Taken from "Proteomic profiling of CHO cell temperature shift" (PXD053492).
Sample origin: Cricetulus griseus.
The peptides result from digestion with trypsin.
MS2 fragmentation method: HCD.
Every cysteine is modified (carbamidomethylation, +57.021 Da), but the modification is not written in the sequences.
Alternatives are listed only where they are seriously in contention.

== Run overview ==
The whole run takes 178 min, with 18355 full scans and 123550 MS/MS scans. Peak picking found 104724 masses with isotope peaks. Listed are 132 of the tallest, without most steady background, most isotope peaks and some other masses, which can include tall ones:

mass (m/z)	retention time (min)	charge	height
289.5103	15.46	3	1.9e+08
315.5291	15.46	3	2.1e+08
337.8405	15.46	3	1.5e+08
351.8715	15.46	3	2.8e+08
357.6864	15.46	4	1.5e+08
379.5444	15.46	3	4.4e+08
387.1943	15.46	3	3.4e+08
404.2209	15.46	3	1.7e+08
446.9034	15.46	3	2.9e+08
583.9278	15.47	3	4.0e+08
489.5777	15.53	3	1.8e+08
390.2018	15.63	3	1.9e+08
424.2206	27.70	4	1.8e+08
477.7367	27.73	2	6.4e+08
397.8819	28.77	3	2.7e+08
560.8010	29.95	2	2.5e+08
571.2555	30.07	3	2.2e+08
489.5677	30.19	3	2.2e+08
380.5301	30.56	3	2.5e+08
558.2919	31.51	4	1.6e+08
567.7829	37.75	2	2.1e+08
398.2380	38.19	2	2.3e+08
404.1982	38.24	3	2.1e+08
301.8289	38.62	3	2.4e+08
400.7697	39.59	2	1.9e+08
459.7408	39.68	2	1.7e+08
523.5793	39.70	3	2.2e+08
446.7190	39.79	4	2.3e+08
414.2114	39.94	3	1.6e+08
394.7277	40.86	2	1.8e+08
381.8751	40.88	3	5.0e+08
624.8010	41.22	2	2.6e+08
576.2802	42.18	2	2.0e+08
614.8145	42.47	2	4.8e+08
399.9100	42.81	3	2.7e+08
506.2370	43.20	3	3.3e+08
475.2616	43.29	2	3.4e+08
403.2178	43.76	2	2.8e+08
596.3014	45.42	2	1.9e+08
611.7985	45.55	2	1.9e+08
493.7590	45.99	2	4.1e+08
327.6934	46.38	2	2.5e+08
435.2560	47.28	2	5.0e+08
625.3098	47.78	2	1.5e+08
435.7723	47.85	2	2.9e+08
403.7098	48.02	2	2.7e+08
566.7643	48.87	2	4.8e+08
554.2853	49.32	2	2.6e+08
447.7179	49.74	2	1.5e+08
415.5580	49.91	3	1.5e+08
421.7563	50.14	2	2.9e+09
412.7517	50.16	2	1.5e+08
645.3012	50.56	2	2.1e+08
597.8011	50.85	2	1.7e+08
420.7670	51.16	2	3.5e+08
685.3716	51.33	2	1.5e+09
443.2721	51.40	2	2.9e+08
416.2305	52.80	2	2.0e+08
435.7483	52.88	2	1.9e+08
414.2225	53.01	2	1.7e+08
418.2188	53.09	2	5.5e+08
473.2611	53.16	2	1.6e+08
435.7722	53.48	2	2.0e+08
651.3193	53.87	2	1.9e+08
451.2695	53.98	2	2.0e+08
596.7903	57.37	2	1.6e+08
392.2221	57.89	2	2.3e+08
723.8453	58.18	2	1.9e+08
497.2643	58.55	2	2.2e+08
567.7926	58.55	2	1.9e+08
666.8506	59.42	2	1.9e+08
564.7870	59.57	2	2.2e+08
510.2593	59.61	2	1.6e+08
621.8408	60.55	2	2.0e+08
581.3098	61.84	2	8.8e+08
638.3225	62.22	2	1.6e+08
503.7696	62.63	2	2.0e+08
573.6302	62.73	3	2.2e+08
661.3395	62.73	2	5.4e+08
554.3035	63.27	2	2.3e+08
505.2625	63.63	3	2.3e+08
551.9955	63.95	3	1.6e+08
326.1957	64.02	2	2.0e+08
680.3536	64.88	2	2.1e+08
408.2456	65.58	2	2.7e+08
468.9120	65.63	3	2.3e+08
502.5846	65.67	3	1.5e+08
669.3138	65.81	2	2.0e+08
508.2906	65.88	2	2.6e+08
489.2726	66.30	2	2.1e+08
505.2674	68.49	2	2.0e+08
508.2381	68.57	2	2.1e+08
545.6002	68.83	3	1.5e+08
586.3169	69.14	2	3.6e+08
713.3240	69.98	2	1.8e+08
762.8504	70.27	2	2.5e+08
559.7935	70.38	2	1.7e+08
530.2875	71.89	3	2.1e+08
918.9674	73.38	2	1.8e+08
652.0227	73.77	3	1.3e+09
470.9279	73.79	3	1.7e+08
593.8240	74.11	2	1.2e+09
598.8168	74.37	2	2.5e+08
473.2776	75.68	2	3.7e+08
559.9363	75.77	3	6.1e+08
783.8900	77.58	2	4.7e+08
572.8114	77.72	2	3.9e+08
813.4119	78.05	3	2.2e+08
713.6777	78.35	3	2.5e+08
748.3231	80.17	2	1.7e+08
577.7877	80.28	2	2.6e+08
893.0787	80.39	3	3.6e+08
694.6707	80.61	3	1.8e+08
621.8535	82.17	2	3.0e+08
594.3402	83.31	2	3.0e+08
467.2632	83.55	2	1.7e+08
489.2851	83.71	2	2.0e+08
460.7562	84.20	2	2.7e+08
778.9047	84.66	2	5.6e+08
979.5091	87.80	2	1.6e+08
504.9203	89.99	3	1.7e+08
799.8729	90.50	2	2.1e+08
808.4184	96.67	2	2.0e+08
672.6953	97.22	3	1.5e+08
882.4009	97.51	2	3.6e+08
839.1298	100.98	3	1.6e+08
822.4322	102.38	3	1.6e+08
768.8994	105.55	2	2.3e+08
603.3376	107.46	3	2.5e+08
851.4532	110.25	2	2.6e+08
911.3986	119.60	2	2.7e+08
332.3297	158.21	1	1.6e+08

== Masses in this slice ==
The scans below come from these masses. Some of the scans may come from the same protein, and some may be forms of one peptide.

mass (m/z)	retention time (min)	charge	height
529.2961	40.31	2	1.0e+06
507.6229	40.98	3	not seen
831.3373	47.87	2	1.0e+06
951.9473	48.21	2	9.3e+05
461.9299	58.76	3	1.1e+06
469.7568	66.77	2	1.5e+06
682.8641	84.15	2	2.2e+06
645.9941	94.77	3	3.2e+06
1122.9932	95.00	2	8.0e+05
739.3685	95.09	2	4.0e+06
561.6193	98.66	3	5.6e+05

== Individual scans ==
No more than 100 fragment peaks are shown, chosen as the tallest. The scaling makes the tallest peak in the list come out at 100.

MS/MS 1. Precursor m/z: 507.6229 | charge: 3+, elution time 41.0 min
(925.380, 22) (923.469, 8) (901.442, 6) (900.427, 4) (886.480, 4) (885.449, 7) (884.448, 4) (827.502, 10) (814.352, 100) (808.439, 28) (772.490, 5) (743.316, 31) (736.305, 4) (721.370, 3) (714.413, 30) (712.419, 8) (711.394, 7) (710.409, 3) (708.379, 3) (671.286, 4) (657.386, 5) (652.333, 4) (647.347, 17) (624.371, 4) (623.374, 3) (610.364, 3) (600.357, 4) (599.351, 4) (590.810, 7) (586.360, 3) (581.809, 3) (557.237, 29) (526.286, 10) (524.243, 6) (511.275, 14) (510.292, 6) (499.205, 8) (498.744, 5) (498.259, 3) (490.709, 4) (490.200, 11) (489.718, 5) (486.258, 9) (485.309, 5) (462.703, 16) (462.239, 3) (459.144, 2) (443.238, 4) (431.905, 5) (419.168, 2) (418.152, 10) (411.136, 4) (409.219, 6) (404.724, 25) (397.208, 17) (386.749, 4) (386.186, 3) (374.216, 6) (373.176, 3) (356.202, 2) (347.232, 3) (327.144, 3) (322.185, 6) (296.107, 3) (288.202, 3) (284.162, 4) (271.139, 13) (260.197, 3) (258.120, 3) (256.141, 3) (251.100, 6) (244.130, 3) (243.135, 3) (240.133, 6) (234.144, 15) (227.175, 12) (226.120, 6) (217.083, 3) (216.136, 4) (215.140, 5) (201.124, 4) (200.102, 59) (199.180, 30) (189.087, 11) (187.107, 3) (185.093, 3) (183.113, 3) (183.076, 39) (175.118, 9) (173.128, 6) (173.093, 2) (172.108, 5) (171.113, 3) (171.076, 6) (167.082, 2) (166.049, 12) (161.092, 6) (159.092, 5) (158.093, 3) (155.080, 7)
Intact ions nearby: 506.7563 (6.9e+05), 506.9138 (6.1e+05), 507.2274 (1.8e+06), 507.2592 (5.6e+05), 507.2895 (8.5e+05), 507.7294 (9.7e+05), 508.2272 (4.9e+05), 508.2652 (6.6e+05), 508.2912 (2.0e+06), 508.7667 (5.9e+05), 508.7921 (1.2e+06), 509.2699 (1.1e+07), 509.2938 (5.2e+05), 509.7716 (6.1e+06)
Matched peaks: 199.180 -> a2, 808.439 -> y7, 404.724 -> y7++, 647.347 -> y11++, 511.275 -> y4, 227.175 -> b2, 526.286 -> y9++, 175.118 -> y1, 486.258 -> LEKD internal, 712.419 -> b6, 923.469 -> y8, 590.810 -> y10++, 711.394 -> y6, 374.216 -> y3, 431.905 -> y11+++, 581.809 -> y10-H2O++, 256.141 -> y4++, 158.093 -> y1-NH3, 462.239 -> y8++, 356.202 -> y6++
Peptide call: LILEKDPSIHQAR at M+1, almost certain, 99%

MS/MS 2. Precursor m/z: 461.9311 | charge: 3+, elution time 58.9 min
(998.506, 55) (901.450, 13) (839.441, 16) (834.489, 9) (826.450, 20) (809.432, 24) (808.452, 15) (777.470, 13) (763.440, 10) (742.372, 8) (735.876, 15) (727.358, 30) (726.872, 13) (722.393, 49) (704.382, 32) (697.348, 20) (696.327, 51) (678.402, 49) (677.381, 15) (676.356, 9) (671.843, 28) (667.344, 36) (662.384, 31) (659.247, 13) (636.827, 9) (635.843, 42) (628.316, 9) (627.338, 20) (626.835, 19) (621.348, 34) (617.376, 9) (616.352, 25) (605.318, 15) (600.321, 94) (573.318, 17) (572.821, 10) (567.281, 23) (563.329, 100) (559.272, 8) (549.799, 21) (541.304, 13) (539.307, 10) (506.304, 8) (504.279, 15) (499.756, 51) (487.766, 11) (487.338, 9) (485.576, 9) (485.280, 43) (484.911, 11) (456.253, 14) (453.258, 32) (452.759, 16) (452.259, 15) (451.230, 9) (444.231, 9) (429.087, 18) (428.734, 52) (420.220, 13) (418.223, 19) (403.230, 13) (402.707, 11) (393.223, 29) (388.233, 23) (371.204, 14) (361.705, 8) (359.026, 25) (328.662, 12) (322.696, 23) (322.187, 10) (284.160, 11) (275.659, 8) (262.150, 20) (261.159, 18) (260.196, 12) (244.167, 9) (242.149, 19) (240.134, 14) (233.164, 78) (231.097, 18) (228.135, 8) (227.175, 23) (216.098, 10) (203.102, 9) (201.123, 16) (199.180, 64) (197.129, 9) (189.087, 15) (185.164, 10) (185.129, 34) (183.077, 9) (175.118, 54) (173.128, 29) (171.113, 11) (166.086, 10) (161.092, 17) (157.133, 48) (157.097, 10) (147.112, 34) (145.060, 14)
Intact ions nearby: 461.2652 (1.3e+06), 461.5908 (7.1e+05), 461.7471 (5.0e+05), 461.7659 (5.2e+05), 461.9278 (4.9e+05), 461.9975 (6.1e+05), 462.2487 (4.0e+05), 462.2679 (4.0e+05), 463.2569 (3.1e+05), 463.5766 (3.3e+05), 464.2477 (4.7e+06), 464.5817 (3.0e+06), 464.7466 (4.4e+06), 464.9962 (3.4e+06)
Matched peaks: 563.329 -> y5, 175.118 -> y1, 722.393 -> b7, 621.348 -> b6, 704.382 -> b7-H2O, 453.258 -> b4, 393.223 -> y3, 456.253 -> precursor-NH3+++, 487.766 -> b10-NH3++, 322.187 -> y2, 763.440 -> y7, 834.489 -> y8, 361.705 -> b7++, 506.304 -> y4, 275.659 -> b5++
Peptide call: RPQAPATVGLAFR, almost certain, 99%

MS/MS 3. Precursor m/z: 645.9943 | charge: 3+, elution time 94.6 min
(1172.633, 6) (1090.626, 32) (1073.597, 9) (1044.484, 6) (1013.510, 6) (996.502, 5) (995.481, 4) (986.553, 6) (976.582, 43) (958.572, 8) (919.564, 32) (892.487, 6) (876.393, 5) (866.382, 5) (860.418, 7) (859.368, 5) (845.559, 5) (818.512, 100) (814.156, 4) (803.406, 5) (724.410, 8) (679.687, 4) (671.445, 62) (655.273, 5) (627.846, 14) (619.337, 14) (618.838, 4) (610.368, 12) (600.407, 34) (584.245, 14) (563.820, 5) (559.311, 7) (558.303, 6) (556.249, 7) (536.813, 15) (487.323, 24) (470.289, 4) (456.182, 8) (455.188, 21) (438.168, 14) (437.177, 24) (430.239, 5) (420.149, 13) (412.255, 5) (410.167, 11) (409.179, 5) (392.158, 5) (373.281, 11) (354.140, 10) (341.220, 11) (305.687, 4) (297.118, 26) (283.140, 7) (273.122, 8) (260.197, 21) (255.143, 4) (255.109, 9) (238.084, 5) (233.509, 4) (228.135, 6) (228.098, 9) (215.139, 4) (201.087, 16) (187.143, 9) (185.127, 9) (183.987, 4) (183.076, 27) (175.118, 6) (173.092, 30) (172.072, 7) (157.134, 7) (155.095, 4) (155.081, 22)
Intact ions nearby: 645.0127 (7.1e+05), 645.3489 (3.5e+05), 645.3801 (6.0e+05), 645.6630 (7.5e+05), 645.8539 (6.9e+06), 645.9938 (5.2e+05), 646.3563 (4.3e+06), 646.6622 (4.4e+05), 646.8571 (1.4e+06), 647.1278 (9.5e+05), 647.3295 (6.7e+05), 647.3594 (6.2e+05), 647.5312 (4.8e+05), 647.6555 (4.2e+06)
Matched peaks: 610.368 -> y5, 724.410 -> y6, 892.487 -> y8, 175.118 -> y1, 1044.484 -> b9, 876.393 -> b7, 305.687 -> y5++
Peptide call: DLEHFSFPAPANPPLQR, more likely than not, 65% or something else, less likely, 35%
Probably co-isolated: EANGTFALNLLK, charge 2, m/z 645.85; its peaks: 201.087 -> b2, 260.197 -> y2, 373.281 -> y3, 487.323 -> y4, 600.407 -> y5, 671.445 -> y6, 818.512 -> y7, 919.564 -> y8, 976.582 -> y9, 1090.626 -> y10

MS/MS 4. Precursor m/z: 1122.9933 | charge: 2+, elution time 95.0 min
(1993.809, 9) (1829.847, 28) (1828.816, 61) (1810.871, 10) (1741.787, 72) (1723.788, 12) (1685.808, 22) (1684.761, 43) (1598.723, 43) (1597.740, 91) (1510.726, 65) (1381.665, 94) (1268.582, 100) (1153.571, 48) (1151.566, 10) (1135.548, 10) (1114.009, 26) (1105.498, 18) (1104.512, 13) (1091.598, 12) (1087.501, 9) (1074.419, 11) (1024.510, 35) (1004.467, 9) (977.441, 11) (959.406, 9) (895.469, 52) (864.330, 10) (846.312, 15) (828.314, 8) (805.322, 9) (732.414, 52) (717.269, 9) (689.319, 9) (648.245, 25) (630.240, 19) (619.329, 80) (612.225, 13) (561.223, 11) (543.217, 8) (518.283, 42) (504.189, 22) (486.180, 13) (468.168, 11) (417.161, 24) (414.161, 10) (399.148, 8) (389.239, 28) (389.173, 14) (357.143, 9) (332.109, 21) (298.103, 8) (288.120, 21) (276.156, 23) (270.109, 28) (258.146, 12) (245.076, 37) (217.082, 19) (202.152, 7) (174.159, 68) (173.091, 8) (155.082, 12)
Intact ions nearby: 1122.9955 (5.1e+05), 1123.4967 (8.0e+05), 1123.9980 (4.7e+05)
Matched peaks: 1268.582 -> y10, 1381.665 -> y11, 1597.740 -> y13, 619.329 -> y5, 1741.787 -> y15, 1510.726 -> y12, 1828.816 -> y16, 732.414 -> y6, 895.469 -> y7, 1153.571 -> y9, 1684.761 -> y14, 518.283 -> y4, 245.076 -> DE internal, 1024.510 -> y8, 389.239 -> y3, 270.109 -> b3-H2O, 1114.009 -> precursor-H2O++, 648.245 -> b7, 417.161 -> b4, 276.156 -> y2, 504.189 -> b5, 288.120 -> b3, 332.109 -> DES internal, 217.082 -> TD internal, 630.240 -> b7-H2O, 846.312 -> b9-H2O, 486.180 -> b5-H2O, 1723.788 -> y15-H2O, 155.082 -> b2-H2O, 258.146 -> y2-H2O, 561.223 -> b6, 1074.419 -> b11-H2O, 1135.548 -> y9-H2O, 864.330 -> b9, 959.406 -> b10-H2O, 717.269 -> b8-H2O, 399.148 -> b4-H2O, 173.091 -> b2
Peptide call: ATDESGSSELDEEYLTELEK, almost certain, 99%

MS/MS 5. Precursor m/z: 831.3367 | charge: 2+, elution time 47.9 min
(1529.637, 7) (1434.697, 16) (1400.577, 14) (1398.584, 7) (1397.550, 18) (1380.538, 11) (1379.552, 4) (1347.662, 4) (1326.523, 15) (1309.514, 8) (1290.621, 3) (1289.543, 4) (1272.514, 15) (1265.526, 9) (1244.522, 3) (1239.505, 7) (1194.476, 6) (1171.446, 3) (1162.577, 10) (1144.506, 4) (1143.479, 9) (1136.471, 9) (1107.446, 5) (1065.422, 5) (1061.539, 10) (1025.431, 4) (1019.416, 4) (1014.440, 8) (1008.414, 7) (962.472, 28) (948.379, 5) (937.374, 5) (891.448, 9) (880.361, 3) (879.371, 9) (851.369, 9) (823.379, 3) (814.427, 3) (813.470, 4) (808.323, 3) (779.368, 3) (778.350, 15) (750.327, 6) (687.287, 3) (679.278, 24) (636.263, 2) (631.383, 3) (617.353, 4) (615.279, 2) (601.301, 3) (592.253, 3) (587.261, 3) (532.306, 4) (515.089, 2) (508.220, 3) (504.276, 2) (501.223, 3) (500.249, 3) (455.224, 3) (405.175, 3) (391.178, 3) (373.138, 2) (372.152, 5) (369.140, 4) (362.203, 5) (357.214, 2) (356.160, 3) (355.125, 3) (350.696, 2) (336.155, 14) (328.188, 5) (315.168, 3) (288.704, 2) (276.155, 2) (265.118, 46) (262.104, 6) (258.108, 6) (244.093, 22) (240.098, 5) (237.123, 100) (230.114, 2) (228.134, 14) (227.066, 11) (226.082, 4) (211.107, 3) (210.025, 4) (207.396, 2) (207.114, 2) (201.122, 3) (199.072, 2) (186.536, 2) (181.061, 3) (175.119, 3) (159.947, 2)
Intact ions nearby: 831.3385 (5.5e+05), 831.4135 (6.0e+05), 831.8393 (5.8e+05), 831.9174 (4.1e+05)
Matched peaks: 237.123 -> a2, 265.118 -> b2, 244.093 -> y2-H2O, 1397.550 -> y12, 1326.523 -> y11, 1272.514 -> b11, 1400.577 -> b12, 336.155 -> b3, 1380.538 -> y12-NH3, 851.369 -> b8, 1143.479 -> b10, 1309.514 -> y11-NH3, 1014.440 -> b9, 1529.637 -> b13, 1239.505 -> y10, 262.104 -> y2, 258.108 -> EQ internal, 372.152 -> y3-H2O, 948.379 -> y7, 240.098 -> EQ-H2O internal, 1019.416 -> y8, 1379.552 -> y12-H2O, 1244.522 -> a11, 823.379 -> a8, 405.175 -> b4-H2O, 230.114 -> EQ-CO internal, 373.138 -> y3-NH3
Peptide call: TYASGYAHYEEQEN, almost certain, 99%

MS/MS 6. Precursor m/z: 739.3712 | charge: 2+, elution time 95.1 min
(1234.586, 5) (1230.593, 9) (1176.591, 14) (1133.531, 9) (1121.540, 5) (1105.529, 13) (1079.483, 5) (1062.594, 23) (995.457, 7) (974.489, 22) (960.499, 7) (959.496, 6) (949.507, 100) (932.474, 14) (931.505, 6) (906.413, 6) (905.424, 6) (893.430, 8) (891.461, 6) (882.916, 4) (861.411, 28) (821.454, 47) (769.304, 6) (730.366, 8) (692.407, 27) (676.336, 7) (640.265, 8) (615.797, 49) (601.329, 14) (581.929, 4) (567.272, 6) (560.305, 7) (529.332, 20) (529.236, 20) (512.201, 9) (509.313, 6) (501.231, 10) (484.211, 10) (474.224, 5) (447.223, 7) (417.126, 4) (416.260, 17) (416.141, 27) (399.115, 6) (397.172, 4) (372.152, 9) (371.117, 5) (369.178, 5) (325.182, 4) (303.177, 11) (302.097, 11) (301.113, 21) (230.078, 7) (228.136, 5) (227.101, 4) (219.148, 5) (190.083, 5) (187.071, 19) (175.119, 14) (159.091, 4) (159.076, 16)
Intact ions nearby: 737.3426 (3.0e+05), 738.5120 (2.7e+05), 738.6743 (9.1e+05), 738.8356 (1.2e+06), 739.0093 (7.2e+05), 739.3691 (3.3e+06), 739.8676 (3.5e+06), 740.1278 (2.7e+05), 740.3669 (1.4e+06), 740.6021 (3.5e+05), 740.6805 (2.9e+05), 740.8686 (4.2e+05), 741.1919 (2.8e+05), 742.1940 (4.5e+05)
Matched peaks: 949.507 -> y7, 821.454 -> y6, 416.141 -> b4, 692.407 -> y5, 1062.594 -> y8, 187.071 -> b2, 416.260 -> y3, 159.076 -> a2, 932.474 -> y7-NH3, 175.119 -> y1, 302.097 -> b3, 303.177 -> y2, 512.201 -> b5-NH3, 730.366 -> precursor-H2O++, 230.078 -> DN internal, 399.115 -> b4-NH3, 931.505 -> y7-H2O, 769.304 -> b7-NH3, 228.136 -> NI internal
Peptide call: DADNIQEYLLQR, highly likely, 90%
Probably co-isolated: DGQAMLWDLNEGK, charge 2, m/z 738.84; its peaks: 301.113 -> b3, 372.152 -> b4, 447.223 -> y4, 560.305 -> y5, 861.411 -> y7, 974.489 -> y8, 1105.529 -> y9

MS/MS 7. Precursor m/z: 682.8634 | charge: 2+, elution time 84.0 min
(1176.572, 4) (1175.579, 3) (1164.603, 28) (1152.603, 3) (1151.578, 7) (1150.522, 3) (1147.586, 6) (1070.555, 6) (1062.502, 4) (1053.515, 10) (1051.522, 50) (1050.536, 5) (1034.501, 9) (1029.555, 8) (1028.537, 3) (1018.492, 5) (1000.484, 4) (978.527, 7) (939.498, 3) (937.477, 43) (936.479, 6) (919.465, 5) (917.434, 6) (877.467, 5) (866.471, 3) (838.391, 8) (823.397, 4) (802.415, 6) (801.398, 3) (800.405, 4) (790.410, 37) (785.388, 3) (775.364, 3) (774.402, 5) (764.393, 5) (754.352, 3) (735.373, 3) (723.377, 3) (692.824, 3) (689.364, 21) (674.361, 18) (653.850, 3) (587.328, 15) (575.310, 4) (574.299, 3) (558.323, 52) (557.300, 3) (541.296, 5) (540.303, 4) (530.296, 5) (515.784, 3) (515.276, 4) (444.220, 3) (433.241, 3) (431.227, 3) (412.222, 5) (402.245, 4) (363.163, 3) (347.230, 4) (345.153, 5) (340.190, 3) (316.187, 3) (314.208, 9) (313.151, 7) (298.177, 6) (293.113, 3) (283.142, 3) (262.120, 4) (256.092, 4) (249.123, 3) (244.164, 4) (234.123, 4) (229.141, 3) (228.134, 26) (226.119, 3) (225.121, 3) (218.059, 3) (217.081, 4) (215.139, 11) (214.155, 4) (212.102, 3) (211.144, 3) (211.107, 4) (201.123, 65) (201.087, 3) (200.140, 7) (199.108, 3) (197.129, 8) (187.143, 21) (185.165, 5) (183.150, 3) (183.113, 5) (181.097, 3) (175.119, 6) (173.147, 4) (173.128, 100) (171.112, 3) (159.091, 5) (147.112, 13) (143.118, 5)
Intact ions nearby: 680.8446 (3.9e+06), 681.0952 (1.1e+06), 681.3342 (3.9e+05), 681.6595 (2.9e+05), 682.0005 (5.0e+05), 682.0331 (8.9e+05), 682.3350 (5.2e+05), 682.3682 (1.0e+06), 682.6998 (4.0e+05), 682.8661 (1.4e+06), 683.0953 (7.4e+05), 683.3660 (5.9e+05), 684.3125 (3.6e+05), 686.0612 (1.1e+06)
Matched peaks: 173.128 -> a2, 201.123 -> b2, 558.323 -> y5, 1051.522 -> y9, 937.477 -> y8, 790.410 -> y7, 1164.603 -> y10, 228.134 -> IN internal, 689.364 -> y6, 147.112 -> y1, 1034.501 -> y9-NH3, 314.208 -> b3, 200.140 -> IN-CO internal, 313.151 -> PNT internal, 1147.586 -> y10-NH3, 919.465 -> y8-H2O, 183.113 -> b2-H2O, 345.153 -> NFT-H2O internal, 541.296 -> y5-NH3, 1018.492 -> b9, 1000.484 -> b9-H2O, 347.230 -> y3, 262.120 -> NF internal, 575.310 -> b5, 234.123 -> NF-CO internal, 363.163 -> NFT internal, 212.102 -> PN internal, 249.123 -> FT internal, 574.299 -> y10-NH3++, 557.300 -> b5-H2O
Peptide call: TVINFTMPNTVK, almost certain, 99%
Probably co-isolated: EEIHKDLLVTGAYEITDQSGGAGGLR, charge 4, m/z 683.10; its peaks: 175.119 -> y1, 402.245 -> y4, 587.328 -> y7, 674.361 -> y8, 802.415 -> y9, 978.527 -> b8

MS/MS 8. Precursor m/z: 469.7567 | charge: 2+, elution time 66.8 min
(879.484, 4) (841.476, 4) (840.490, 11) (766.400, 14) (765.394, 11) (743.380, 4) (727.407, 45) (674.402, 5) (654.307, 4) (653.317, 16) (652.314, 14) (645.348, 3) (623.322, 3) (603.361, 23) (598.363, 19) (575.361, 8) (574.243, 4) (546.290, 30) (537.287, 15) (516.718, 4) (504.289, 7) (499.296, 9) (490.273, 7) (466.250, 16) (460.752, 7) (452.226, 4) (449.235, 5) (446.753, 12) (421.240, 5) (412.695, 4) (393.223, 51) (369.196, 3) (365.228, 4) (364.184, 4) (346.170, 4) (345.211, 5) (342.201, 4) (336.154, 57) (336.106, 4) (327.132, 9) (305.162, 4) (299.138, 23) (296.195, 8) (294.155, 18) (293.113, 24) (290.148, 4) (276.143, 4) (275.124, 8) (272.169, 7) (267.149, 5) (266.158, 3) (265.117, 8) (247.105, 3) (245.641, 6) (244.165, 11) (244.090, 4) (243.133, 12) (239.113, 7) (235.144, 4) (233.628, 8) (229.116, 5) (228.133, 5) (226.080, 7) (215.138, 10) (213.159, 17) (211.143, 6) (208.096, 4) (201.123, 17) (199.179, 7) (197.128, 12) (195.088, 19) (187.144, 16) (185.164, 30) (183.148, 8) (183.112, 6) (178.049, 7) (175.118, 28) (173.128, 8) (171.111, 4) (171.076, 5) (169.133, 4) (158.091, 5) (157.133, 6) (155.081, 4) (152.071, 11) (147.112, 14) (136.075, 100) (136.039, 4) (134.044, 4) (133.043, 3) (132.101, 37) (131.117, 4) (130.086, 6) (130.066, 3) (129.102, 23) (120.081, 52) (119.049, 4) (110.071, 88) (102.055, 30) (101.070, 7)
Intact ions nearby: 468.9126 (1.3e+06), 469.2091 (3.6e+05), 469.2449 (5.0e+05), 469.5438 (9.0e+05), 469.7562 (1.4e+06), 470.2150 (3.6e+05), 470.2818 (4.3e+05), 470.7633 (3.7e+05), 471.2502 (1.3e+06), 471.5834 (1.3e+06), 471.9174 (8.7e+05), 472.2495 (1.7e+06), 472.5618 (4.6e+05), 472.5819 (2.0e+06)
Matched peaks: 136.075 -> Y immonium, 336.154 -> b3, 120.081 -> F immonium, 393.223 -> y3, 546.290 -> b5, 175.118 -> y1, 603.361 -> y5, 265.117 -> b2, 460.752 -> precursor-H2O++, 158.091 -> y1-NH3, 674.402 -> y6, 305.162 -> y2-NH3, 247.105 -> b2-H2O
Peptide call: TYAPLAFR, highly likely, 90%
Probably co-isolated: YYVTIIDAPGHR, charge 3, m/z 468.91; its peaks: 327.132 -> b2, 369.196 -> y3, 466.250 -> y4, 537.287 -> y5, 652.314 -> y6, 765.394 -> y7

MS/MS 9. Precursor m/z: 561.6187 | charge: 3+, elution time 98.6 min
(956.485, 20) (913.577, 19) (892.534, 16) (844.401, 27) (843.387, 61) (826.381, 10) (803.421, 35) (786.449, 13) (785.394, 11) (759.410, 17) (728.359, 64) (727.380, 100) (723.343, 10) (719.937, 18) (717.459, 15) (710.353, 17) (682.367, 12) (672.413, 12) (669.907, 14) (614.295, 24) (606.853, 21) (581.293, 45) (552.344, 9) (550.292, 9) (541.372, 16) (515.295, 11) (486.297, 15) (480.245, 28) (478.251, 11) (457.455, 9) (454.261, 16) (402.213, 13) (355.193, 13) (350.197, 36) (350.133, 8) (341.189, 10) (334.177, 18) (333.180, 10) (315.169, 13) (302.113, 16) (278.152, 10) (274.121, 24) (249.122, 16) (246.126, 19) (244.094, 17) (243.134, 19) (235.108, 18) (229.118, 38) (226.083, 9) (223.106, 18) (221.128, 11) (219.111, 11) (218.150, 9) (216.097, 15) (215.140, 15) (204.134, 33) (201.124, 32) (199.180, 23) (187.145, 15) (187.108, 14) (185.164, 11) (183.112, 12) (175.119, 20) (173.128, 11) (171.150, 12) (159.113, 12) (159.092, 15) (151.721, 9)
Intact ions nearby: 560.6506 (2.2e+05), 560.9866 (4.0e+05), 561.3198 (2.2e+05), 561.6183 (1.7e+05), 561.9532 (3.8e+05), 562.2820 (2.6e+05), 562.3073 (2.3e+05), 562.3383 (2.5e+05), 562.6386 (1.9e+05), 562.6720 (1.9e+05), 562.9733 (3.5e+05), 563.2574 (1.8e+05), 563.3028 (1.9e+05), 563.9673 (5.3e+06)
Matched peaks: 727.380 -> b6, 728.359 -> y6, 843.387 -> y7, 581.293 -> y5, 204.134 -> y2, 480.245 -> y4, 274.121 -> b2, 614.295 -> b5, 956.485 -> y8, 246.126 -> a2, 710.353 -> b6-NH3, 187.108 -> y2-NH3, 402.213 -> b3, 315.169 -> y3-H2O, 355.193 -> b6-H2O++, 478.251 -> b8++, 333.180 -> y3
Peptide call: CLKPDLLDFTFEGK, almost certain, 99%

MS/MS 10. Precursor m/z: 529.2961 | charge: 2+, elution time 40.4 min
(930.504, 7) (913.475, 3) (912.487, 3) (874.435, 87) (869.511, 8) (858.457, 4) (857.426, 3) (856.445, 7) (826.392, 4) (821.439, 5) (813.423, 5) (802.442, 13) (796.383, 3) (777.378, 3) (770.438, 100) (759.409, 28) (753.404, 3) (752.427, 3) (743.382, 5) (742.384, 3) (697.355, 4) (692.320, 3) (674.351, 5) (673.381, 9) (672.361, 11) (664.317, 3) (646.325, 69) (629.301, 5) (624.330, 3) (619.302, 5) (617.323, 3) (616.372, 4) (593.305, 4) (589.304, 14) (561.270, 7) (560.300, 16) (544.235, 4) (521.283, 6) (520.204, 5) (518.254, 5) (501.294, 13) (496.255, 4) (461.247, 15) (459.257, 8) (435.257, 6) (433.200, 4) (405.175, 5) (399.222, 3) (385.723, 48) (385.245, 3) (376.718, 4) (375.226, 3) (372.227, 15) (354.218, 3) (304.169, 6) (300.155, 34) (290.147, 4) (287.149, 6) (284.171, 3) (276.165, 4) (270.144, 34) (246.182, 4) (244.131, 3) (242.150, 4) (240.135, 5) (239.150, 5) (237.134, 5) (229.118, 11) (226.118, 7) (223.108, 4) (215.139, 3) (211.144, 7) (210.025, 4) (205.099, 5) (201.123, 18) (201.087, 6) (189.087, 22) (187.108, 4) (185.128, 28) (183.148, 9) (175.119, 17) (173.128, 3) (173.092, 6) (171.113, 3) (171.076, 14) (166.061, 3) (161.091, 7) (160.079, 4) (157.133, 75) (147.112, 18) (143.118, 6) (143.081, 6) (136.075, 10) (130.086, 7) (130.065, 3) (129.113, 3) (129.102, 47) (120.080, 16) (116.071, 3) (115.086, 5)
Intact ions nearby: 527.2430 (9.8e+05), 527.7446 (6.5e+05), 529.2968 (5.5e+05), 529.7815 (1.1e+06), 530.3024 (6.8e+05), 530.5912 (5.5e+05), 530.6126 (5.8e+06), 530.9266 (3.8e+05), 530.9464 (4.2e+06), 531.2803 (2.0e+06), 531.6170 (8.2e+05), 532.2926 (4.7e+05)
Matched peaks: 770.438 -> y7, 385.723 -> y7++, 129.102 -> y1-H2O, 270.144 -> b3-H2O, 189.087 -> b2, 147.112 -> y1, 560.300 -> y5, 372.227 -> y3, 171.076 -> b2-H2O, 673.381 -> y6, 869.511 -> y8, 459.257 -> y4, 161.091 -> a2, 130.086 -> y1-NH3, 435.257 -> y8++, 376.718 -> y7-H2O++, 399.222 -> PLTS internal, 753.404 -> y7-NH3, 624.330 -> PLTSPQ internal, 752.427 -> y7-H2O
Peptide call: TSVPLTSPQK, almost certain, 99%
Probably co-isolated: KQWLQEVK, charge 2, m/z 529.80; its peaks: 246.182 -> y2, 375.226 -> y3, 802.442 -> y6, 813.423 -> b6, 912.487 -> b7, 930.504 -> y7

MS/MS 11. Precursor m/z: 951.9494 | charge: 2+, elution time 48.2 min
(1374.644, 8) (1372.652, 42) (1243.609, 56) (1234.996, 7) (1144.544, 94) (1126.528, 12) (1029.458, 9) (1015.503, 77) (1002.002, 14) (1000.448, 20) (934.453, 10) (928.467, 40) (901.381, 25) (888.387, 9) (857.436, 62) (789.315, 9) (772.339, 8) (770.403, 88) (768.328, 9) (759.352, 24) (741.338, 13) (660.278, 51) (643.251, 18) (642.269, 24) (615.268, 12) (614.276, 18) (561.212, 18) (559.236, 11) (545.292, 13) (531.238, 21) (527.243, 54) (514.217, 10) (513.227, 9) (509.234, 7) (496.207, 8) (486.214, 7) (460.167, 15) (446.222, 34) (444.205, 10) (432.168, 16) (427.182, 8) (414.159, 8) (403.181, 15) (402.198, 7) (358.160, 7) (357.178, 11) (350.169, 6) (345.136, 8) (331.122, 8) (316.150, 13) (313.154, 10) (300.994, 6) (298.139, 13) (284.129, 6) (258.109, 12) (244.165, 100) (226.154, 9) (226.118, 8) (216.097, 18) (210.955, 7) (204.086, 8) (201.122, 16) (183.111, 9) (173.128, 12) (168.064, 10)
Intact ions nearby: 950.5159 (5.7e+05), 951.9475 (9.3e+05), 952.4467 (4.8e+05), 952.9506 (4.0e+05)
Matched peaks: 244.165 -> y2, 1144.544 -> y11, 770.403 -> y7, 1015.503 -> y10, 857.436 -> y8, 1243.609 -> y12, 527.243 -> PQVSD internal, 660.278 -> b6, 1372.652 -> y13, 928.467 -> y9, 446.222 -> y4, 759.352 -> b7, 642.269 -> b6-H2O, 531.238 -> b5, 643.251 -> b6-NH3, 216.097 -> SQ internal, 201.122 -> b2, 432.168 -> TDSQ internal, 403.181 -> b4, 460.167 -> DSQE internal, 298.139 -> b3-H2O, 316.150 -> b3, 741.338 -> b7-H2O, 545.292 -> y5, 173.128 -> a2, 258.109 -> QE internal, 1126.528 -> y11-H2O, 357.178 -> QEV internal, 514.217 -> b5-NH3, 444.205 -> SQEV internal, 226.154 -> y2-H2O, 513.227 -> b5-H2O, 183.111 -> b2-H2O, 888.387 -> b8, 345.136 -> SQE internal, 226.118 -> PQ internal, 331.122 -> DSQ internal, 486.214 -> QEVE internal, 358.160 -> EVE internal
Peptide call: VTDSQEVESASPQVSDPK, almost certain, 99%

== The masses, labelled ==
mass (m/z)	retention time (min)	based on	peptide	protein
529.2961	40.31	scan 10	TSVPLTSPQK	Gm2a
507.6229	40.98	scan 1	LILEKDPSIHQAR at M+1	Tetratricopeptide repeat protein 1 (G3HDX2)
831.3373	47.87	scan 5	TYASGYAHYEEQEN	ZNF330
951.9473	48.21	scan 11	VTDSQEVESASPQVSDPK	Tetratricopeptide repeat protein 1 (G3HDX2)
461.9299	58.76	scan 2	RPQAPATVGLAFR	Elob
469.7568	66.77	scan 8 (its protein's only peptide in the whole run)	TYAPLAFR	1-phosphatidylinositol-4-phosphate 5-kinase (A0A9J7GUQ5) (rests on one peptide)
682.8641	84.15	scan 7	TVINFTMPNTVK	Ddx27
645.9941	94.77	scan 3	DLEHFSFPAPANPPLQR (uncertain)	non-specific serine/threonine protein kinase (A0A061HV82), if the peptide is right
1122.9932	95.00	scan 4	ATDESGSSELDEEYLTELEK	Tetratricopeptide repeat protein 1 (G3HDX2)
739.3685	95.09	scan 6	DADNIQEYLLQR	Npepps
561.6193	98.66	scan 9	CLKPDLLDFTFEGK	Npepps

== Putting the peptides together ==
- Scans 1, 4 and 11: 3 peptides of Tetratricopeptide repeat protein 1 (I79_008740, G3HDX2). These scans cover residues 113-130, 177-196 and 308-320 of its 393 residues.
- Scans 6 and 9: 2 peptides of Aminopeptidase (Npepps, A0A8C2LKI6). These scans cover residues 67-80 and 902-913 of its 920 residues.